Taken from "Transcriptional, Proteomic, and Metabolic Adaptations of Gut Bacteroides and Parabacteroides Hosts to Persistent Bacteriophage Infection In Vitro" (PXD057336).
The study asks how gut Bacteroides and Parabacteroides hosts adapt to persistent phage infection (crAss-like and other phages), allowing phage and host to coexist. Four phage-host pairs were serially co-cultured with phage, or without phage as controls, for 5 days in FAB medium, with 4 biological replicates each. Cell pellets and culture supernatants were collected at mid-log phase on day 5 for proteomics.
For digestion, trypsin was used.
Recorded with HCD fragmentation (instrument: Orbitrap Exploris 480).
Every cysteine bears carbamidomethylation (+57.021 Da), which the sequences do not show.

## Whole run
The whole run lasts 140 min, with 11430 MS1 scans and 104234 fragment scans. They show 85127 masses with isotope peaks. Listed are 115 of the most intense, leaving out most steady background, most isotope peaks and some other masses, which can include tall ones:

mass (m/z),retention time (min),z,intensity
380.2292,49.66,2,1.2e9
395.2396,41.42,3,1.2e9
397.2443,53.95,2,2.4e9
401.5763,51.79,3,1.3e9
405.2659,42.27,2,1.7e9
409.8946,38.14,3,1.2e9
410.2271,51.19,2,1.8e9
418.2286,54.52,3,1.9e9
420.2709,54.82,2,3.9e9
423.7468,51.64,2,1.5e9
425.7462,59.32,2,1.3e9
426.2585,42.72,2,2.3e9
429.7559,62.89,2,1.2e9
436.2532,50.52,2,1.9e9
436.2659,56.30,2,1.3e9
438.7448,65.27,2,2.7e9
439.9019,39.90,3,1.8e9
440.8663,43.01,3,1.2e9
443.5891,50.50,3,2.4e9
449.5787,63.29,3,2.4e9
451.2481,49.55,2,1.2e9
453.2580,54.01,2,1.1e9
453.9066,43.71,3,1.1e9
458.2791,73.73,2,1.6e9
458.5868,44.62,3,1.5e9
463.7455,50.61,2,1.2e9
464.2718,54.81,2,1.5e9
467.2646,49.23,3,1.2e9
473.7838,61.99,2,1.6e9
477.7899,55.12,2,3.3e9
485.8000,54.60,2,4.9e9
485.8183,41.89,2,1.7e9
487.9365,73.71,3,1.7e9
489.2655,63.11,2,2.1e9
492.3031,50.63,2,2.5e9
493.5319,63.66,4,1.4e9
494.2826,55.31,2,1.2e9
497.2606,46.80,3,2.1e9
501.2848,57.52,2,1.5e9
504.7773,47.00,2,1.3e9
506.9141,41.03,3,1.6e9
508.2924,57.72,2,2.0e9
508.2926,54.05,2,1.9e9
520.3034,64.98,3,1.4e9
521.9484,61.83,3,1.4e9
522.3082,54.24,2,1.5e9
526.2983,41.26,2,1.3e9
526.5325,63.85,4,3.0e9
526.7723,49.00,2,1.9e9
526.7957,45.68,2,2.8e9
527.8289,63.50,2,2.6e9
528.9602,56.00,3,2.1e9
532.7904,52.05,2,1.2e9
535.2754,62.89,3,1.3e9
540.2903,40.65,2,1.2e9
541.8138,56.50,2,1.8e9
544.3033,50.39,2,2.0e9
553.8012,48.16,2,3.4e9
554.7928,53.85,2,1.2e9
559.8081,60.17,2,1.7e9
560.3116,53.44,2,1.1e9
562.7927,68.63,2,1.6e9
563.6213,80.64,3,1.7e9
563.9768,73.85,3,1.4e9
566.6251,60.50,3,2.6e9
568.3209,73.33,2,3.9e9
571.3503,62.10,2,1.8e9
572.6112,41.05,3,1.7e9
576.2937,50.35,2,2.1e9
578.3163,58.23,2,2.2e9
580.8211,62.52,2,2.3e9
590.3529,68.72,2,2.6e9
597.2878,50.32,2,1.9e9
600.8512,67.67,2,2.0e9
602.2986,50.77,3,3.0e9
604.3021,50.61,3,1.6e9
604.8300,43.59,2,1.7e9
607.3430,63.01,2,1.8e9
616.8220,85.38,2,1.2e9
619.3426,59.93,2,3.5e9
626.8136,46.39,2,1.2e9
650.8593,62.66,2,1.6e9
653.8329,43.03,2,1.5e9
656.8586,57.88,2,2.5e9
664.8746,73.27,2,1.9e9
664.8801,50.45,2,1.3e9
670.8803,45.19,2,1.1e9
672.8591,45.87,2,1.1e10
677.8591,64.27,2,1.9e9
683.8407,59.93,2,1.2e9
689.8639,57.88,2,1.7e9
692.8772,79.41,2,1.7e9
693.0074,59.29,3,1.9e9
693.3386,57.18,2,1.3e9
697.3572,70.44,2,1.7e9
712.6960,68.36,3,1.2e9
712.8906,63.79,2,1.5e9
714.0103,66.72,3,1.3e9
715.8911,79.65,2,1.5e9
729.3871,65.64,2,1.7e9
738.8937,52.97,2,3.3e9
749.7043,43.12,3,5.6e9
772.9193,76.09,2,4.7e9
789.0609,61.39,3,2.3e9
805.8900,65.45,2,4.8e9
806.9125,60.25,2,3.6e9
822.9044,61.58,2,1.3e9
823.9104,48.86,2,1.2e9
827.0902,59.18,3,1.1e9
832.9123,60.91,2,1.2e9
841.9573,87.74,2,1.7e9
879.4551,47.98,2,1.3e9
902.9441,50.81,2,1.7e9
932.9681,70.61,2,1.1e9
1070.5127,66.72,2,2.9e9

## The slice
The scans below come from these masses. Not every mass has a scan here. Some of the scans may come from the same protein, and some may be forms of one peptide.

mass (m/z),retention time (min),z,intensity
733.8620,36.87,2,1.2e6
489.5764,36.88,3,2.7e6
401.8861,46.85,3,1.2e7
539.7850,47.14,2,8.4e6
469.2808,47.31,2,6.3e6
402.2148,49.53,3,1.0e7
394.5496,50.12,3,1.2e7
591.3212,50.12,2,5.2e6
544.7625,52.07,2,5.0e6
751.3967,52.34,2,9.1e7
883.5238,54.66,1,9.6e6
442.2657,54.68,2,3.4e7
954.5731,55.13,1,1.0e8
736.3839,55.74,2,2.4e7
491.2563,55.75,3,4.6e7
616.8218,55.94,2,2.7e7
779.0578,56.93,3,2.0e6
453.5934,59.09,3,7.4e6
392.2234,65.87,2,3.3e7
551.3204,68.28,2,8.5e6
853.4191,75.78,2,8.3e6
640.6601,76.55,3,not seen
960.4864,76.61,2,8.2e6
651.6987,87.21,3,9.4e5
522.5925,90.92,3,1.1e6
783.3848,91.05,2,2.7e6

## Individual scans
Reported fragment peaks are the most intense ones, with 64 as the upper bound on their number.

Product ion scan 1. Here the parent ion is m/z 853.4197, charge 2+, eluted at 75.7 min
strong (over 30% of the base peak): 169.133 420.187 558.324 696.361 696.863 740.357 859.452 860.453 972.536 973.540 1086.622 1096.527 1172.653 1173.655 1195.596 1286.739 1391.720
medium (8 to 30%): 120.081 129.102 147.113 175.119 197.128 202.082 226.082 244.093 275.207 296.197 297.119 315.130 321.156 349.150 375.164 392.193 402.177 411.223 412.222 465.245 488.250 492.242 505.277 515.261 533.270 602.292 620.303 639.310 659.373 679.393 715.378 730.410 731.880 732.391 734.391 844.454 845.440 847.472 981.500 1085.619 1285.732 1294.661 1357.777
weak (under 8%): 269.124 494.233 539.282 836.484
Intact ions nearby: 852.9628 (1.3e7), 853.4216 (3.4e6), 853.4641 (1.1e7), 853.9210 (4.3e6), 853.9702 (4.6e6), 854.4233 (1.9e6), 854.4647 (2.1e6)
Marked peaks: 120.081 = imm F, 175.119 = y1, 226.082 = b2-18, 244.093 = b2, 296.197 = internal PVV, 297.119 = b3-18, 315.130 = b3, 411.223 = internal PVVD, 492.242 = y4, 539.282 = internal PVVDQ, 639.310 = y5, 696.361 = y12(2+), 696.863 = y12(2+)+i, 731.880 = y13(2+), 740.357 = y6, 981.500 = y8, 1096.527 = y9, 1195.596 = y10, 1294.661 = y11, 1391.720 = y12
Top candidate: ENAPVVDQLTFSTER, high

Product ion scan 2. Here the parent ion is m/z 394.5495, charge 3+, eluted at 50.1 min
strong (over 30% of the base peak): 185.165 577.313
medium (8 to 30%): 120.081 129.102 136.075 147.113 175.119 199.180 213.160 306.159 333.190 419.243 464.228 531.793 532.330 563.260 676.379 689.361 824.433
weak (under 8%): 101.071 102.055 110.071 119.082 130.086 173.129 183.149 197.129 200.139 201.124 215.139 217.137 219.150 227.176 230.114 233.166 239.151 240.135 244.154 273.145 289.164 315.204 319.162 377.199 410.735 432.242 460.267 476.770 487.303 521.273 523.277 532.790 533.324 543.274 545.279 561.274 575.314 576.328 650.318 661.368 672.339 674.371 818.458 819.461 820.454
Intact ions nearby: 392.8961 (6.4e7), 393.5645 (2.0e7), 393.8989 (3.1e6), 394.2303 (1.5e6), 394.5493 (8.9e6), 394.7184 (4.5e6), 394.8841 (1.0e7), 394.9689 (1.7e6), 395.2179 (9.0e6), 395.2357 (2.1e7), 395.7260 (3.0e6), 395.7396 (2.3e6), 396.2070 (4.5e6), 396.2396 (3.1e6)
Marked peaks: 101.071 = imm Q, 102.055 = imm E, 136.075 = imm Y, 175.119 = y1, 230.114 = b2, 306.159 = y2, 419.243 = y3, 476.770 = y7(2+), 521.273 = b4, 531.793 = y8-18(2+), 532.330 = y4, 650.318 = b5, 661.368 = y5, 824.433 = y6
Top candidate: TQKYELLMR, high

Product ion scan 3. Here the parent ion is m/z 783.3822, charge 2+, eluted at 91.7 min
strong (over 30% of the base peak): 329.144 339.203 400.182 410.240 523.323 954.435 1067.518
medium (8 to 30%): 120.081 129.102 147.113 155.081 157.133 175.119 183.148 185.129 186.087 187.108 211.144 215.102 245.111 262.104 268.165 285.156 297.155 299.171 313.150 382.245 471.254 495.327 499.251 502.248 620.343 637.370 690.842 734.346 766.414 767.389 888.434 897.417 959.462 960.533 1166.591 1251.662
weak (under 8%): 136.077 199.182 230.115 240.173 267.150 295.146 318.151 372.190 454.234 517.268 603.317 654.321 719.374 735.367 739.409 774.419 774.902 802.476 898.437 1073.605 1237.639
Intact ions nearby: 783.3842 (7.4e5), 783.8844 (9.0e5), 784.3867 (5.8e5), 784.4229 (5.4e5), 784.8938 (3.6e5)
Marked peaks: 129.102 = y1-18, 136.077 = imm Y, 147.113 = y1, 187.108 = a2, 215.102 = b2, 285.156 = internal VNA, 329.144 = b3, 372.190 = a4, 400.182 = b4, 471.254 = a5, 499.251 = b5, 603.317 = y5, 734.346 = y6, 897.417 = y7, 954.435 = y8, 1067.518 = y9, 1166.591 = y10, 1237.639 = y11
Top candidate: DVNAVLGYMEQQAK, high

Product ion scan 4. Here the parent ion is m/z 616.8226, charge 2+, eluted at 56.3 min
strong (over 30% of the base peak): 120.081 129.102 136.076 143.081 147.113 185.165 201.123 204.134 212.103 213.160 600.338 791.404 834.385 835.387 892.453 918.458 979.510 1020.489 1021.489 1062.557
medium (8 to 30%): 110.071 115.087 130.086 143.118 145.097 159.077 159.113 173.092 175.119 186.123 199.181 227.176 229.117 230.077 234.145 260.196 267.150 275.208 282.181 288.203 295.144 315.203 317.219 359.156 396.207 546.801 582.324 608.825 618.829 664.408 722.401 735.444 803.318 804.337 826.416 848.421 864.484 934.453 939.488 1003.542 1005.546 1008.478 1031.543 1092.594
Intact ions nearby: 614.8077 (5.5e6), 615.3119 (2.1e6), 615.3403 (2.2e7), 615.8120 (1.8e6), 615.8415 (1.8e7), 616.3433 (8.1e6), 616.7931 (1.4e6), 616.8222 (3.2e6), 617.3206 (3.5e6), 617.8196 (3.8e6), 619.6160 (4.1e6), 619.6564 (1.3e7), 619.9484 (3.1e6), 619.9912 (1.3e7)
Marked peaks: 129.102 = y1-18, 130.086 = y1-17, 147.113 = y1, 185.165 = a2, 186.123 = y2-18, 204.134 = y2, 213.160 = b2, 282.181 = b3-18, 317.219 = y3, 834.385 = y8, 1020.489 = y10
Top candidate: VLSVGDDTEIGK, fairly high

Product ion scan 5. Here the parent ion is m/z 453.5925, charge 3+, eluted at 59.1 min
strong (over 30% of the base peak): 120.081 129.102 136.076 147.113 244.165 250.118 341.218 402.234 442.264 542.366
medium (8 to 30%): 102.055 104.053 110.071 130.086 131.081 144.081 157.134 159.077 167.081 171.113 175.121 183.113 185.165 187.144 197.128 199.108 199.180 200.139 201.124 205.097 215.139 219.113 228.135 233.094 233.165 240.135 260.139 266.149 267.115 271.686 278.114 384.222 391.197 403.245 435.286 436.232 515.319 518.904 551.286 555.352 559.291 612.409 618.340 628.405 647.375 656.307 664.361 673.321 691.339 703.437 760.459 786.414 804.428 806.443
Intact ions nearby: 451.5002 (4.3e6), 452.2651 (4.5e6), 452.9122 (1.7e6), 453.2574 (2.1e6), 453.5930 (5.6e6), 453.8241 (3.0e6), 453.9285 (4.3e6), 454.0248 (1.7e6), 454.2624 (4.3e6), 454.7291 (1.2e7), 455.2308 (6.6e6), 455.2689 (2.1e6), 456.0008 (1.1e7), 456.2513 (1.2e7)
Marked peaks: 102.055 = a1, 129.102 = y1-18, 130.086 = y1-17, 136.076 = imm Y, 147.113 = y1, 171.113 = y3(2+), 240.135 = b2-18, 244.165 = y2, 341.218 = y3, 384.222 = internal GVNL, 442.264 = y4, 555.352 = y5, 559.291 = b5-18, 673.321 = b6-18, 691.339 = b6, 786.414 = b7-18, 804.428 = b7
Top candidate: EKYGVNLLTPPK, high
Probably mixed in: NYLIPTGK [z=2] - 278.114 = b2, 391.197 = b3, 402.234 = y4, 515.319 = y5, 628.405 = y6

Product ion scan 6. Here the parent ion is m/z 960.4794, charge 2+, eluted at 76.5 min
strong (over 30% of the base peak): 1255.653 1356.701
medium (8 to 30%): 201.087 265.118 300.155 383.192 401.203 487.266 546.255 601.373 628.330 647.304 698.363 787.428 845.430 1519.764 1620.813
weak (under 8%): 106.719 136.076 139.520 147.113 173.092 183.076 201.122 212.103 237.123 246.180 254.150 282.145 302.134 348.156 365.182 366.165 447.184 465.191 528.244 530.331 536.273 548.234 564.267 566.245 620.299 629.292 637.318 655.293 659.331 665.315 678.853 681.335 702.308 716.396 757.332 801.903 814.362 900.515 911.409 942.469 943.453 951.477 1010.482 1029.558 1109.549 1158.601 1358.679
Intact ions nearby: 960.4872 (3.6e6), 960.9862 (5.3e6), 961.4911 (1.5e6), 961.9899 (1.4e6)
Marked peaks: 136.076 = imm Y, 147.113 = y1, 173.092 = a2, 183.076 = b2-18, 201.087 = b2, 201.122 = internal VT, 237.123 = internal TY-28, 246.180 = y2, 265.118 = internal TY, 282.145 = b3-18, 300.155 = b3, 348.156 = internal TYT-18, 366.165 = internal TYT, 383.192 = b4-18, 401.203 = b4, 530.331 = y5, 536.273 = a5, 546.255 = b5-18, 564.267 = b5, 601.373 = y6, 628.330 = y12(2+), 637.318 = a6, 647.304 = b6-18, 655.293 = internal PEEIAD, 665.315 = b6, 678.853 = y13(2+), 716.396 = y7, 787.428 = y8, 801.903 = y15-18(2+), 900.515 = y9, 951.477 = prec-18(2+), 1029.558 = y10, 1158.601 = y11, 1255.653 = y12, 1356.701 = y13, 1519.764 = y14, 1620.813 = y15
Top candidate: EAVTYTPEEIADAGQVVK, high

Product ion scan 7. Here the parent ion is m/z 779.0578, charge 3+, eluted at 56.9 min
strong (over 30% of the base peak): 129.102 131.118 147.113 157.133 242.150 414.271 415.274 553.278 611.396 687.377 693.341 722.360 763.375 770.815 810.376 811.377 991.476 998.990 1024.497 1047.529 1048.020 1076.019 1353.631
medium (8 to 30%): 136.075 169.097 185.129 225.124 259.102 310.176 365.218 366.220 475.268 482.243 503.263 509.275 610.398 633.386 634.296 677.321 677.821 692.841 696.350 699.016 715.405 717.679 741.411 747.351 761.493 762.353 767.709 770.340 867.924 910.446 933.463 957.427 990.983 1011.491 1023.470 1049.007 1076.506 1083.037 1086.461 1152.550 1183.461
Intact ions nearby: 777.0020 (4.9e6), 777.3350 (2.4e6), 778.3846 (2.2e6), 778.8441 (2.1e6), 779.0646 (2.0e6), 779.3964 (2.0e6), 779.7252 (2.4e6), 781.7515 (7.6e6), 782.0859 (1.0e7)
Marked peaks: 129.102 = y1-18, 147.113 = y1, 225.124 = b2-17, 242.150 = b2, 634.296 = y5, 677.321 = y12(2+), 677.821 = y12(2+)+i, 933.463 = y17(2+), 957.427 = y8, 990.983 = y18(2+), 991.476 = y18(2+)+i, 1047.529 = y19(2+), 1086.461 = y9, 1353.631 = y12
Top candidate: LQLDAAEKLPAVEGHEEQTEK, fairly high

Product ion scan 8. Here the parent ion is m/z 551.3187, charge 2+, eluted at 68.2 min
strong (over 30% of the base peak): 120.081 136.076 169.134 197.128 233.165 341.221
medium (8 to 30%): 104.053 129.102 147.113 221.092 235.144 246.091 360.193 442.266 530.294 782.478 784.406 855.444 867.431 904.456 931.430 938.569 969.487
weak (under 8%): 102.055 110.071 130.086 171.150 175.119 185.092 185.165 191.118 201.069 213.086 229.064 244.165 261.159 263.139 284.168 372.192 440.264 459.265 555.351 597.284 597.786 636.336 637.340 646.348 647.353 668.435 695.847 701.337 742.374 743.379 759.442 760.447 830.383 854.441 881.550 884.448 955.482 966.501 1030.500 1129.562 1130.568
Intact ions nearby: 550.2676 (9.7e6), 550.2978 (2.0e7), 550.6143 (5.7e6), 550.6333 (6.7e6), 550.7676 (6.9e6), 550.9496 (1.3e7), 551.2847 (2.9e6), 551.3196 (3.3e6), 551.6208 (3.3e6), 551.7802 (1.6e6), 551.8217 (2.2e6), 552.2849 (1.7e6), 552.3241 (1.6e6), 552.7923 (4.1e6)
Compared with scan 5, this peptide measures about 257.13 Da lighter. Recurring here: scan 5's y1, y2, y3, y4 and y5.
Marked peaks: 129.102 = y1-18, 130.086 = y1-17, 136.076 = imm Y, 147.113 = y1, 221.092 = b2, 244.165 = y2, 341.221 = y3, 442.266 = y4, 555.351 = y5, 668.435 = y6, 782.478 = y7, 881.550 = y8, 938.569 = y9
Top candidate: YGVNLLTPPK, high
Probably mixed in: FIPVYVTENM[Oxidation]VGHK [z=3] - 261.159 = b2, 440.264 = y4, 701.337 = y6, 830.383 = y7, 931.430 = y8, 1030.500 = y9

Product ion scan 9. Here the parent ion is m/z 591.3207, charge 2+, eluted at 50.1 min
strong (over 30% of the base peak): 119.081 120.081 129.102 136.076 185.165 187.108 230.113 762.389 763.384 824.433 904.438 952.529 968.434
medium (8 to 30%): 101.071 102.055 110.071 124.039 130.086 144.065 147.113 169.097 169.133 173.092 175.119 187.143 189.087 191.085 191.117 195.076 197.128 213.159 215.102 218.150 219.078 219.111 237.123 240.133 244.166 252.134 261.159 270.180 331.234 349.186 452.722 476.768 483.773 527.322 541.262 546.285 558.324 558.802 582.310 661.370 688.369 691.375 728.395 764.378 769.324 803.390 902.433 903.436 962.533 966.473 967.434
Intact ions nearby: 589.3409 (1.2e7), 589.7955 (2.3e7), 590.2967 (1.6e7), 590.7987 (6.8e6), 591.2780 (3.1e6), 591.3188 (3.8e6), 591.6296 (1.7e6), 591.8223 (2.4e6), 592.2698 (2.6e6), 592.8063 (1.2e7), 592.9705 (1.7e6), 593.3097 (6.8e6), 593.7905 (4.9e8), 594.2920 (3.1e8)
The same neutral mass as scan 2, in a different charge state and at about the same time. Shared peaks include that scan's b2, y1, y5, y6 and y7(2+).
Marked peaks: 101.071 = imm Q, 102.055 = imm E, 136.076 = imm Y, 175.119 = y1, 230.113 = b2, 252.134 = b4-18(2+), 476.768 = y7(2+), 582.310 = prec-18(2+), 661.370 = y5, 824.433 = y6, 952.529 = y7
Top candidate: TQKYELLMR, high

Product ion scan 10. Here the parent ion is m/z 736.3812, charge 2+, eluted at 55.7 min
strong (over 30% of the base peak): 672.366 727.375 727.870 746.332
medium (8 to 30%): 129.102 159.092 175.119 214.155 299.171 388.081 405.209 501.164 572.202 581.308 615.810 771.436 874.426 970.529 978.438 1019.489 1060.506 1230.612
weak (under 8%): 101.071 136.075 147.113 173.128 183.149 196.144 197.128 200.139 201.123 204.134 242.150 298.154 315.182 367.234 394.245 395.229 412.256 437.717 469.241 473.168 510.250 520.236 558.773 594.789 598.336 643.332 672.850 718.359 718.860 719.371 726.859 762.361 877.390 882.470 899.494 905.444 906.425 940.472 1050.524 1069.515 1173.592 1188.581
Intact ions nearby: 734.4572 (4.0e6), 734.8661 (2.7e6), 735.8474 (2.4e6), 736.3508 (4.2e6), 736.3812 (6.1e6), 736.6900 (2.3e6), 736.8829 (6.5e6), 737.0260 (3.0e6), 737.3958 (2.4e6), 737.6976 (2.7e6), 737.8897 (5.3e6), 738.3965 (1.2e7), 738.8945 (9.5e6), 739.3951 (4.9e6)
Marked peaks: 101.071 = a1, 159.092 = imm W, 175.119 = y1, 214.155 = a2, 242.150 = b2, 299.171 = b3, 315.182 = internal WK, 394.245 = b4-18, 395.229 = b4-17, 405.209 = y3, 412.256 = b4, 437.717 = y7(2+), 520.236 = y4, 581.308 = b5-17, 598.336 = b5, 615.810 = y10(2+), 727.375 = prec-18(2+), 727.870 = prec-17(2+), 746.332 = y6, 874.426 = y7, 1050.524 = b9-17, 1060.506 = y8, 1173.592 = y9, 1230.612 = y10
Top candidate: QIGLWKPEDTER, high
Probably mixed in: LSAAGRGEYNPITDNDSELGK [z=3] - 147.113 = y1, 201.123 = b2, 204.134 = y2, 762.361 = y7, 877.390 = y8, 905.444 = b9, 978.438 = y9, 1019.489 = b10, 1188.581 = y11

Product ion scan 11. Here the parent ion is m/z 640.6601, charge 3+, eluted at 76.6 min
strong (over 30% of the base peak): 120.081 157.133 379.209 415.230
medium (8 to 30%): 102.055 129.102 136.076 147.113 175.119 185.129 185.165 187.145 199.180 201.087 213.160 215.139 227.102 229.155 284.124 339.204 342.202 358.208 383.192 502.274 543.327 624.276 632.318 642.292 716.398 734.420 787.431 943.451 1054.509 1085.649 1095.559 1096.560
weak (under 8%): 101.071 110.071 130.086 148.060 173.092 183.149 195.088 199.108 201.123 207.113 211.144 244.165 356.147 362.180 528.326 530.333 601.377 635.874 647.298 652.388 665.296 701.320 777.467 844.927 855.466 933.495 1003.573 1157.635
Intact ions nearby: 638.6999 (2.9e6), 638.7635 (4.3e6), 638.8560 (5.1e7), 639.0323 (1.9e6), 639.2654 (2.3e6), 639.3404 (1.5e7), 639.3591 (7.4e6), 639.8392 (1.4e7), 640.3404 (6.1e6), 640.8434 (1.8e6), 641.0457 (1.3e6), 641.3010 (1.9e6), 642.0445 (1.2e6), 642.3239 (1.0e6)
The same neutral mass as scan 6, at another charge and at about the same time. Recurring here: scan 6's b2, y1, y5, y6, y7 and y8.
Marked peaks: 101.071 = imm Q, 102.055 = a1, 129.102 = y1-18, 130.086 = y1-17, 136.076 = imm Y, 147.113 = y1, 173.092 = a2, 201.087 = b2, 229.155 = y2-17, 383.192 = b4-18, 530.333 = y5, 601.377 = y6, 647.298 = b6-18, 716.398 = y7, 787.431 = y8
Top candidate: EAVTYTPEEIADAGQVVK, fairly high

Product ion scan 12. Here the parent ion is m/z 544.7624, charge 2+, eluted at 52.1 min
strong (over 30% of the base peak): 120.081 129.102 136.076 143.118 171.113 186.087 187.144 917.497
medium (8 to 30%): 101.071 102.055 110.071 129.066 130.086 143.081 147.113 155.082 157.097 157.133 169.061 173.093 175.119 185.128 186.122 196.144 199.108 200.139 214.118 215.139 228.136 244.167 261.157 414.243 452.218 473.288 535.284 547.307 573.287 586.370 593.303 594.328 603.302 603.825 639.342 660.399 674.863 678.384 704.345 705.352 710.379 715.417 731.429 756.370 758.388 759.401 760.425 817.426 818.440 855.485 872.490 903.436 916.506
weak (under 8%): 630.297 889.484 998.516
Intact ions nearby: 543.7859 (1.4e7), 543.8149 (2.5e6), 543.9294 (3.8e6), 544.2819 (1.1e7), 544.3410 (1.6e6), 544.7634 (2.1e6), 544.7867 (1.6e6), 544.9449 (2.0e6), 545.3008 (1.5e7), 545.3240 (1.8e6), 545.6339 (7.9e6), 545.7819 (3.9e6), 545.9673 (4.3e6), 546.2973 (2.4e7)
Marked peaks: 101.071 = imm Q, 120.081 = imm F, 129.102 = y1-18, 130.086 = y1-17, 136.076 = imm Y, 147.113 = y1, 169.061 = b2-17, 186.087 = b2, 261.157 = y2, 452.218 = y7(2+), 593.303 = y5, 756.370 = y6, 903.436 = y7
Top candidate: GQFYANFNK, high
Probably mixed in: AVGEAIVEATK [z=2] - 171.113 = b2, 228.136 = b3, 547.307 = y5, 731.429 = y7, 917.497 = y9

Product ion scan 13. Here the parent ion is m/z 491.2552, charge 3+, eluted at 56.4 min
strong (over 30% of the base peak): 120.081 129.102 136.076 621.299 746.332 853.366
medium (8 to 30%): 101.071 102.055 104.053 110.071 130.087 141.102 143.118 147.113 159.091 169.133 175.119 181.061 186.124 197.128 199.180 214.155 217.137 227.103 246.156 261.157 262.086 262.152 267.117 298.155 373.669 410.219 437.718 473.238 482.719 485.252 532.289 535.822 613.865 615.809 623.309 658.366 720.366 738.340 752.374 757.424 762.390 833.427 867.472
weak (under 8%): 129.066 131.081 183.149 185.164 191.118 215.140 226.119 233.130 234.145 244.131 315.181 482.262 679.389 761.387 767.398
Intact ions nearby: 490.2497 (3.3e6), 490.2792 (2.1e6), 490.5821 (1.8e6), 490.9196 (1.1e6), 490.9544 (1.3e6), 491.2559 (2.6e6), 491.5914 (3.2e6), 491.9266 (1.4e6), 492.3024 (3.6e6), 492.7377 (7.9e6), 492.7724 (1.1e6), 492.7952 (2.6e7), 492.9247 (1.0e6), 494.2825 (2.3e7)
The same neutral mass as scan 10, in a different charge state. The peaks in common include that scan's y1, y6, y7(2+) and y10(2+).
Marked peaks: 101.071 = a1, 102.055 = imm E, 159.091 = imm W, 175.119 = y1, 214.155 = a2, 373.669 = y6(2+), 437.718 = y7(2+), 485.252 = prec-18(3+), 615.809 = y10(2+), 746.332 = y6
Top candidate: QIGLWKPEDTER, fairly high

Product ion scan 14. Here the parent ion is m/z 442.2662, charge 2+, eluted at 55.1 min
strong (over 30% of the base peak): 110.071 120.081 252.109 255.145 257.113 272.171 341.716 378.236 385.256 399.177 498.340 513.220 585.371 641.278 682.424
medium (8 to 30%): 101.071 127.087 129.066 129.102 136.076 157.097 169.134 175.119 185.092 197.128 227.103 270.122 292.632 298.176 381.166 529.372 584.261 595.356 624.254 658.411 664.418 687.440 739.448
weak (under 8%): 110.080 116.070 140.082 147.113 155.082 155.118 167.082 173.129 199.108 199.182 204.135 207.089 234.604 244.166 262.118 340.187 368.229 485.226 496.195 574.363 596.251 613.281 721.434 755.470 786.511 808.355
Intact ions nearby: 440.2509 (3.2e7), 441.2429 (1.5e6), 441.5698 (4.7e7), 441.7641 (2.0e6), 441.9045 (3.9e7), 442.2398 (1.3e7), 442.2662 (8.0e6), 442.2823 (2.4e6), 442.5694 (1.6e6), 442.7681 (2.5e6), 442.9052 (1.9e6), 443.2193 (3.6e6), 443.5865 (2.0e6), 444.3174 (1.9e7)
Marked peaks: 101.071 = a2, 129.066 = b2, 129.102 = y1-18, 147.113 = y1, 204.135 = y2, 378.236 = y7(2+), 529.372 = y5, 658.411 = y6, 755.470 = y7
Top candidate: GAPEIVLGK, fairly high
Probably mixed in: HNFNAGPSILPR [z=3] - 175.119 = y1, 252.109 = b2, 272.171 = y2, 385.256 = y3, 399.177 = b3, 498.340 = y4, 513.220 = b4, 584.261 = b5, 585.371 = y5, 641.278 = b6, 682.424 = y6, 739.448 = y7

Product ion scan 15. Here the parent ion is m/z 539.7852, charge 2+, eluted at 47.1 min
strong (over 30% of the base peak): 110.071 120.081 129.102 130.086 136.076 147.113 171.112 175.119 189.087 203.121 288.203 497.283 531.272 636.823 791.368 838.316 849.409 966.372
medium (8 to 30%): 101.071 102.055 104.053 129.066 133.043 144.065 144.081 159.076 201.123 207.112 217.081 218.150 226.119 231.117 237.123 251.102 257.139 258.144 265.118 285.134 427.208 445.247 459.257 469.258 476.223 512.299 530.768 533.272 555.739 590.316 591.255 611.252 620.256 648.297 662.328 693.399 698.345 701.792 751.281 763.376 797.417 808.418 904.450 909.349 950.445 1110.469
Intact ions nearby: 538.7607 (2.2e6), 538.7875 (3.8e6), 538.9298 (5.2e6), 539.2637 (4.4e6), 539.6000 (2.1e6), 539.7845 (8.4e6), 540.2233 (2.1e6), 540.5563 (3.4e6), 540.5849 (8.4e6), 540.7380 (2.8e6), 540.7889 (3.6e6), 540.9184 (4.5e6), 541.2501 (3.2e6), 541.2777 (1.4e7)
Marked peaks: 102.055 = imm E, 136.076 = imm Y, 175.119 = y1, 288.203 = y2, 531.272 = prec-17(2+), 662.328 = b5, 693.399 = y5, 763.376 = a6, 791.368 = b6, 808.418 = y6, 904.450 = b7
Top candidate: NRDYLELR, fairly high
Probably mixed in: LGASCDWDR [z=2] - 171.112 = b2, 476.223 = y3, 591.255 = y4, 751.281 = y5, 838.316 = y6, 909.349 = y7, 966.372 = y8

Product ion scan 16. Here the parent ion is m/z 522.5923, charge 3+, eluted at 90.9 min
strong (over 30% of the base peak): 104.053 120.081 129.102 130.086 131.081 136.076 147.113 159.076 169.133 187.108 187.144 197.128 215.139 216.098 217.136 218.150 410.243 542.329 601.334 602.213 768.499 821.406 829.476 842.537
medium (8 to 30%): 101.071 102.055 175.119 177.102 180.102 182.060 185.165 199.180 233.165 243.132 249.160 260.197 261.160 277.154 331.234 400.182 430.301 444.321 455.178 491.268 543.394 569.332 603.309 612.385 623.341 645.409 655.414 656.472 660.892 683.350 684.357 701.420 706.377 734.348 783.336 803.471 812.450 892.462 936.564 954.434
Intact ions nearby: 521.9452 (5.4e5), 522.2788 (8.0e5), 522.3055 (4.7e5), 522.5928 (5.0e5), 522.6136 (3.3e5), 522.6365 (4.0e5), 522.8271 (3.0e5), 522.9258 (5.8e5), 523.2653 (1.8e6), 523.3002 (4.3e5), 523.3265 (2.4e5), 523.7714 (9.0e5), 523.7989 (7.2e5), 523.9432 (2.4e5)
Same neutral mass as scan 3, at another charge. Shared peaks include that scan's b4, y1, y5, y6 and y8.
Marked peaks: 101.071 = imm Q, 102.055 = imm E, 104.053 = imm M, 129.102 = y1-18, 130.086 = y1-17, 136.076 = imm Y, 147.113 = y1, 187.108 = a2, 218.150 = y2, 400.182 = b4, 603.309 = y5, 734.348 = y6, 954.434 = y8
Top candidate: DVNAVLGYMEQQAK, fairly high

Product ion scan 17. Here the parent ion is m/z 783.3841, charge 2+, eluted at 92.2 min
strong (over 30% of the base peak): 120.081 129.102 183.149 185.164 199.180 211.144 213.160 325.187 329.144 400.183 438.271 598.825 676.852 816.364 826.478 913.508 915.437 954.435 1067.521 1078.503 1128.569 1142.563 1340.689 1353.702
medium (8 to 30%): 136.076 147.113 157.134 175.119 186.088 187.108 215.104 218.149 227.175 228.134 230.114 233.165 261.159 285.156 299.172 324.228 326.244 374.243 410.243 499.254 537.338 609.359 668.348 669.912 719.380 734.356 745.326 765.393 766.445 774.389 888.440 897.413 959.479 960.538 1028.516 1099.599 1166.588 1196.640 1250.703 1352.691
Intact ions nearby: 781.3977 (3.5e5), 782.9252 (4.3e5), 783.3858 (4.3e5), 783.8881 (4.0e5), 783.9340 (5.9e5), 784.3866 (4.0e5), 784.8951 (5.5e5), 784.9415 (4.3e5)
The same neutral mass as scan 16, at another charge. Recurring here: scan 16's b4, y1, y2, y6 and y8.
Marked peaks: 129.102 = y1-18, 136.076 = imm Y, 147.113 = y1, 187.108 = a2, 215.104 = b2, 218.149 = y2, 285.156 = internal VNA, 329.144 = b3, 400.183 = b4, 499.254 = b5, 734.356 = y6, 774.389 = prec-18(2+), 897.413 = y7, 954.435 = y8, 1067.521 = y9, 1166.588 = y10
Top candidate: DVNAVLGYMEQQAK, high
Probably mixed in: LLSGPWSPQIELAR [z=2] - 175.119 = y1, 227.175 = b2, 826.478 = y7, 913.508 = y8, 1196.640 = y10, 1340.689 = y12

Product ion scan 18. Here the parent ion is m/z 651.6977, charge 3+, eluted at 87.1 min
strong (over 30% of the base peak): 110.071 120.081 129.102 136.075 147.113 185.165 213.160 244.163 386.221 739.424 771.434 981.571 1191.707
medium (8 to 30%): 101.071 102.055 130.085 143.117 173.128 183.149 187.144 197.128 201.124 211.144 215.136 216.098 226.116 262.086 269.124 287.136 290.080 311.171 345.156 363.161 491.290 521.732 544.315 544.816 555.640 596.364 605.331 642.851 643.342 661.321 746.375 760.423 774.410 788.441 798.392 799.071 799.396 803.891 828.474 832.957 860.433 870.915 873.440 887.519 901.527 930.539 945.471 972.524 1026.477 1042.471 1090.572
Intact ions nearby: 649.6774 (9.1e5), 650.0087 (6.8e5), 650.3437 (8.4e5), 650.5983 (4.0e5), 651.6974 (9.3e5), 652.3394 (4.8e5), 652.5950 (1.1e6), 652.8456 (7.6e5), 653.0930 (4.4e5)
Marked peaks: 101.071 = a2, 102.055 = imm E, 120.081 = imm F, 129.102 = y1-18, 130.085 = y1-17, 147.113 = y1, 216.098 = internal GGT, 287.136 = internal GGTA, 345.156 = b4-18, 363.161 = b4, 386.221 = y6(2+), 491.290 = y8(2+), 596.364 = y10(2+), 739.424 = y14(2+), 771.434 = y6, 972.524 = b11, 981.571 = y8, 1191.707 = y10
Top candidate: AGFSIGGTAPLPLPEEIRK, fairly high

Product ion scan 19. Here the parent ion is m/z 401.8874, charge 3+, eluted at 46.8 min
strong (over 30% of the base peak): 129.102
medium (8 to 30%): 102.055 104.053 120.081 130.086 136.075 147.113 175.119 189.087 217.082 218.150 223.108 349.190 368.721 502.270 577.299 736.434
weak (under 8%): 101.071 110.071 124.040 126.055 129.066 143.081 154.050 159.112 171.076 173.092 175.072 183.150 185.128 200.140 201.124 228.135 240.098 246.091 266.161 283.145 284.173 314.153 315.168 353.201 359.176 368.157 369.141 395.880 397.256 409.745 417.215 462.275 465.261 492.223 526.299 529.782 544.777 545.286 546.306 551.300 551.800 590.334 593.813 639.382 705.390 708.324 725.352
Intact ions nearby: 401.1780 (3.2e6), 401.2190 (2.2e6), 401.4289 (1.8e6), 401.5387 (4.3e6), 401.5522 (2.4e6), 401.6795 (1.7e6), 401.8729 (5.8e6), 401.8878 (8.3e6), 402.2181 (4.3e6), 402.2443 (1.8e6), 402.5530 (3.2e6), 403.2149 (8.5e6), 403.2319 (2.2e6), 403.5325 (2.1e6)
Marked peaks: 101.071 = a1, 102.055 = imm E, 104.053 = imm M, 129.102 = y1-18, 130.086 = y1-17, 147.113 = y1, 200.140 = y2-18, 201.124 = y2-17, 218.150 = y2, 240.098 = b2-17, 349.190 = y3, 353.201 = y6(2+), 368.157 = b3-18, 369.141 = b3-17, 395.880 = prec-18(3+), 409.745 = y7(2+), 462.275 = y4, 465.261 = y8-18(2+), 529.782 = y9-17(2+), 577.299 = y5, 705.390 = y6, 725.352 = b6-17
Top candidate: QQELKDLMAK, fairly high

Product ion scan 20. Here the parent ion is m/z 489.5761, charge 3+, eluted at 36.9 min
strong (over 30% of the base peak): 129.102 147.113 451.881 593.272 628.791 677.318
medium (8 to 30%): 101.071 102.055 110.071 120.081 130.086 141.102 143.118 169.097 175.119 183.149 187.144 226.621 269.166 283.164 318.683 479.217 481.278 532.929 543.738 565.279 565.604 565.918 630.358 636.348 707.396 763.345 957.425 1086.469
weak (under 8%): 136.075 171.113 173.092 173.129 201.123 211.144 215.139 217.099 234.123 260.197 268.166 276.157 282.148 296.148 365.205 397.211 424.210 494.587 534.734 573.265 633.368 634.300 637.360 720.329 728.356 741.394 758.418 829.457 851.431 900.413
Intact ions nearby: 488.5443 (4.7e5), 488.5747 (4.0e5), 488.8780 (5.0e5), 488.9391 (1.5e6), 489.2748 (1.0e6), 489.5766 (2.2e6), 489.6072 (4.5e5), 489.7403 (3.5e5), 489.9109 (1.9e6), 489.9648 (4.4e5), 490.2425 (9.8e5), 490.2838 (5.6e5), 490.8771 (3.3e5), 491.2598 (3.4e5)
Compared with scan 7, the neutral mass is about 868.45 Da lighter. Recurring here: that scan's y1, y5, y8, y9 and y12(2+).
Marked peaks: 101.071 = imm Q, 102.055 = imm E, 110.071 = imm H, 129.102 = y1-18, 130.086 = y1-17, 147.113 = y1, 183.149 = a2, 211.144 = b2, 268.166 = internal PAV, 276.157 = y2, 397.211 = internal PAVE, 451.881 = y12(3+), 479.217 = y8(2+), 534.734 = y9-18(2+), 543.738 = y9(2+), 593.272 = y10(2+), 628.791 = y11(2+), 634.300 = y5, 677.318 = y12(2+), 763.345 = y6, 900.413 = y7, 957.425 = y8, 1086.469 = y9
Top candidate: LPAVEGHEEQTEK, high
Probably mixed in: RAHSIAAQGGINAAK [z=3] - 365.205 = b3, 630.358 = y7, 707.396 = b7, 758.418 = y8, 829.457 = y9

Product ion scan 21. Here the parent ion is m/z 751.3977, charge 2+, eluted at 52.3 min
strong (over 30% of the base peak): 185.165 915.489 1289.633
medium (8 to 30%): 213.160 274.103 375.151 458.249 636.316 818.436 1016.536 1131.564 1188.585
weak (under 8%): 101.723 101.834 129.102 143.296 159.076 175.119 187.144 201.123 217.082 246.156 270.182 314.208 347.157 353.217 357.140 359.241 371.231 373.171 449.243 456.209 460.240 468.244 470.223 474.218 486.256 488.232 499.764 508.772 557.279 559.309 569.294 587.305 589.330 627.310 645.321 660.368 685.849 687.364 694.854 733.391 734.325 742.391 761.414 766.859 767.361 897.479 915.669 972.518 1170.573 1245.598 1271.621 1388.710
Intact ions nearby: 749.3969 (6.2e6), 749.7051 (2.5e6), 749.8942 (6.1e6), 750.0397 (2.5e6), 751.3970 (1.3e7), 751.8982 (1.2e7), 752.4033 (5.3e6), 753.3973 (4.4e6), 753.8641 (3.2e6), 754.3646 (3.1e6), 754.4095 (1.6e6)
Marked peaks: 159.076 = internal TG, 175.119 = y1, 185.165 = a2, 201.123 = internal VT, 213.160 = b2, 217.082 = internal DT, 246.156 = y2, 274.103 = internal TGD, 314.208 = b3, 353.217 = b4-18, 359.241 = y3, 371.231 = b4, 373.171 = internal VTGD, 375.151 = internal TGDT, 449.243 = y9-18(2+), 458.249 = y9(2+), 468.244 = b5-18, 486.256 = b5, 499.764 = y10-18(2+), 508.772 = y10(2+), 557.279 = y11-18(2+), 559.309 = a6, 569.294 = b6-18, 587.305 = b6, 589.330 = y5, 636.316 = y13-18(2+), 645.321 = y13(2+), 660.368 = y6, 685.849 = y14-18(2+), 694.854 = y14(2+), 742.391 = prec-18(2+), 761.414 = y7, 818.436 = y8, 897.479 = y9-18, 915.489 = y9, 1016.536 = y10, 1131.564 = y11, 1170.573 = y12-18, 1188.585 = y12, 1271.621 = y13-18, 1289.633 = y13, 1388.710 = y14
Top candidate: IVTGDTPGTATEIAR, high

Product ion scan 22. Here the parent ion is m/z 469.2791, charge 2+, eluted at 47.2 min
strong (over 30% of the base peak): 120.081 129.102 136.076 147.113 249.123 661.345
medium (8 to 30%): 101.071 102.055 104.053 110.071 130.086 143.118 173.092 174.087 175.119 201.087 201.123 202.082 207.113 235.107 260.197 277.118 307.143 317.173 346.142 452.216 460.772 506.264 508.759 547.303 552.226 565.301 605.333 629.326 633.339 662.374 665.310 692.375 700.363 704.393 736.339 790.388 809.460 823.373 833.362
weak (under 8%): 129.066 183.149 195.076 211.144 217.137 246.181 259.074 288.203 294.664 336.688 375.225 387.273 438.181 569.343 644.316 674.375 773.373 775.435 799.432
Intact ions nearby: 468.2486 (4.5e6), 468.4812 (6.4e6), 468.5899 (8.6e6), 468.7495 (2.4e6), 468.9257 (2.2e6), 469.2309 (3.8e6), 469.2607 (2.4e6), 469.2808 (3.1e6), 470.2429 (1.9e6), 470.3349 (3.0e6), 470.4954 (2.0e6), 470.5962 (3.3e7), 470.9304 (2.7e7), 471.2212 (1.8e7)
Marked peaks: 104.053 = imm M, 120.081 = imm F, 129.102 = y1-18, 130.086 = y1-17, 147.113 = y1, 246.181 = y2, 460.772 = prec-17(2+), 674.375 = b6-18, 692.375 = b6, 809.460 = y7
Top candidate: KFMATLVK, fairly high

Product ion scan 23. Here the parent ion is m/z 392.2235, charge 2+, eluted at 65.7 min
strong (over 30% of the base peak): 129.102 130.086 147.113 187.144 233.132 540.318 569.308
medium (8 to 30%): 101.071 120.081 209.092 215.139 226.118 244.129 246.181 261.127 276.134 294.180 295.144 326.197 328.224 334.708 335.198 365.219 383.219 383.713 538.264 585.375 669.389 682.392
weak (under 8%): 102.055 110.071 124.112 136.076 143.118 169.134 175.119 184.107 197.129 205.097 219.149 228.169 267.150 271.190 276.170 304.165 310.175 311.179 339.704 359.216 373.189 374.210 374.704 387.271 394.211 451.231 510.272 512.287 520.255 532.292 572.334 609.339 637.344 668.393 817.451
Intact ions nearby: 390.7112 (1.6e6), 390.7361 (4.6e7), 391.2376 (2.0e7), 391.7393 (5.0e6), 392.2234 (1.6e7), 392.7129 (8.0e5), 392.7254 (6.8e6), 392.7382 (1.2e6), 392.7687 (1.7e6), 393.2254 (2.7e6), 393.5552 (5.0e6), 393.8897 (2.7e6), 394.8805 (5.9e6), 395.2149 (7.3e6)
Marked peaks: 120.081 = imm F, 129.102 = y1-18, 130.086 = y1-17, 147.113 = y1, 187.144 = a2, 197.129 = b2-18, 215.139 = b2, 276.134 = internal GFA, 276.170 = y2-18, 294.180 = y2, 365.219 = y3, 383.219 = prec-18(2+), 383.713 = prec-17(2+), 512.287 = y4, 569.308 = y5, 682.392 = y6
Top candidate: TLGFAFK, high

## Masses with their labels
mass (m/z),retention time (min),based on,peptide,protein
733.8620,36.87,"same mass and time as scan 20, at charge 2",LPAVEGHEEQTEK,DUF3829 domain-containing protein (A0AAQ0LKL6)
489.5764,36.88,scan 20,LPAVEGHEEQTEK,DUF3829 domain-containing protein (A0AAQ0LKL6)
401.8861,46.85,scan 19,QQELKDLMAK,Uncharacterized protein (A0AAQ0LP21)
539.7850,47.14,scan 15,NRDYLELR,yoaB
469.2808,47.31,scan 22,KFMATLVK,yoaB
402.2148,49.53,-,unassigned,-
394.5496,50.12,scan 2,TQKYELLMR,Uncharacterized protein (A0AAQ0LP21)
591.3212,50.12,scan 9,TQKYELLMR,Uncharacterized protein (A0AAQ0LP21)
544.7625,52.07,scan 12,GQFYANFNK,DUF3829 domain-containing protein (A0AAQ0LKL6)
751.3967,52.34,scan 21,IVTGDTPGTATEIAR,yoaB
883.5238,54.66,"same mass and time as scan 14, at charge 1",GAPEIVLGK,yoaB
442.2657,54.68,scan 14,GAPEIVLGK,yoaB
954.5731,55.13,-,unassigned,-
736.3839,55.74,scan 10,QIGLWKPEDTER,yoaB
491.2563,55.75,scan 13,QIGLWKPEDTER,yoaB
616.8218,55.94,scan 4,VLSVGDDTEIGK,yoaB
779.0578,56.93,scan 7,LQLDAAEKLPAVEGHEEQTEK,DUF3829 domain-containing protein (A0AAQ0LKL6)
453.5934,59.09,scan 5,EKYGVNLLTPPK,yoaB
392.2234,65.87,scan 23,TLGFAFK,yoaB
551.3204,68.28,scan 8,YGVNLLTPPK,yoaB
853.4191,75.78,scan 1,ENAPVVDQLTFSTER,yoaB
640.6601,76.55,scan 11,EAVTYTPEEIADAGQVVK,DUF3829 domain-containing protein (A0AAQ0LKL6)
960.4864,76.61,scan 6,EAVTYTPEEIADAGQVVK,DUF3829 domain-containing protein (A0AAQ0LKL6)
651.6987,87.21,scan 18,AGFSIGGTAPLPLPEEIRK,PorT family protein (A0A412YDK5)
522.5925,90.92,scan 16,DVNAVLGYMEQQAK,DUF3829 domain-containing protein (A0AAQ0LKL6)
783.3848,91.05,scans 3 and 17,DVNAVLGYMEQQAK,DUF3829 domain-containing protein (A0AAQ0LKL6)

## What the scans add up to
- Scans 1, 4, 5, 8, 10, 13, 14, 15, 21, 22 and 23: 10 peptides of P-type Ca(2+) transporter (yoaB, A0A6N2RKQ6, Bacteroides intestinalis). These scans cover residues 23-34, 201-212, 414-444, 457-465, 499-505 and 556-582 of its 894 residues.
- Scans 2, 9 and 19: 2 peptides of Uncharacterized protein (DWX27_04625, A0AAQ0LP21, Bacteroides intestinalis). These scans cover residues 6-24 of its 126 residues.
- Scans 3, 6, 7, 11, 12, 16, 17 and 20: 5 peptides of DUF3829 domain-containing protein (DWX27_17730, A0AAQ0LKL6, Bacteroides intestinalis). These scans cover residues 26-43, 60-73, 120-128 and 224-244 of its 284 residues.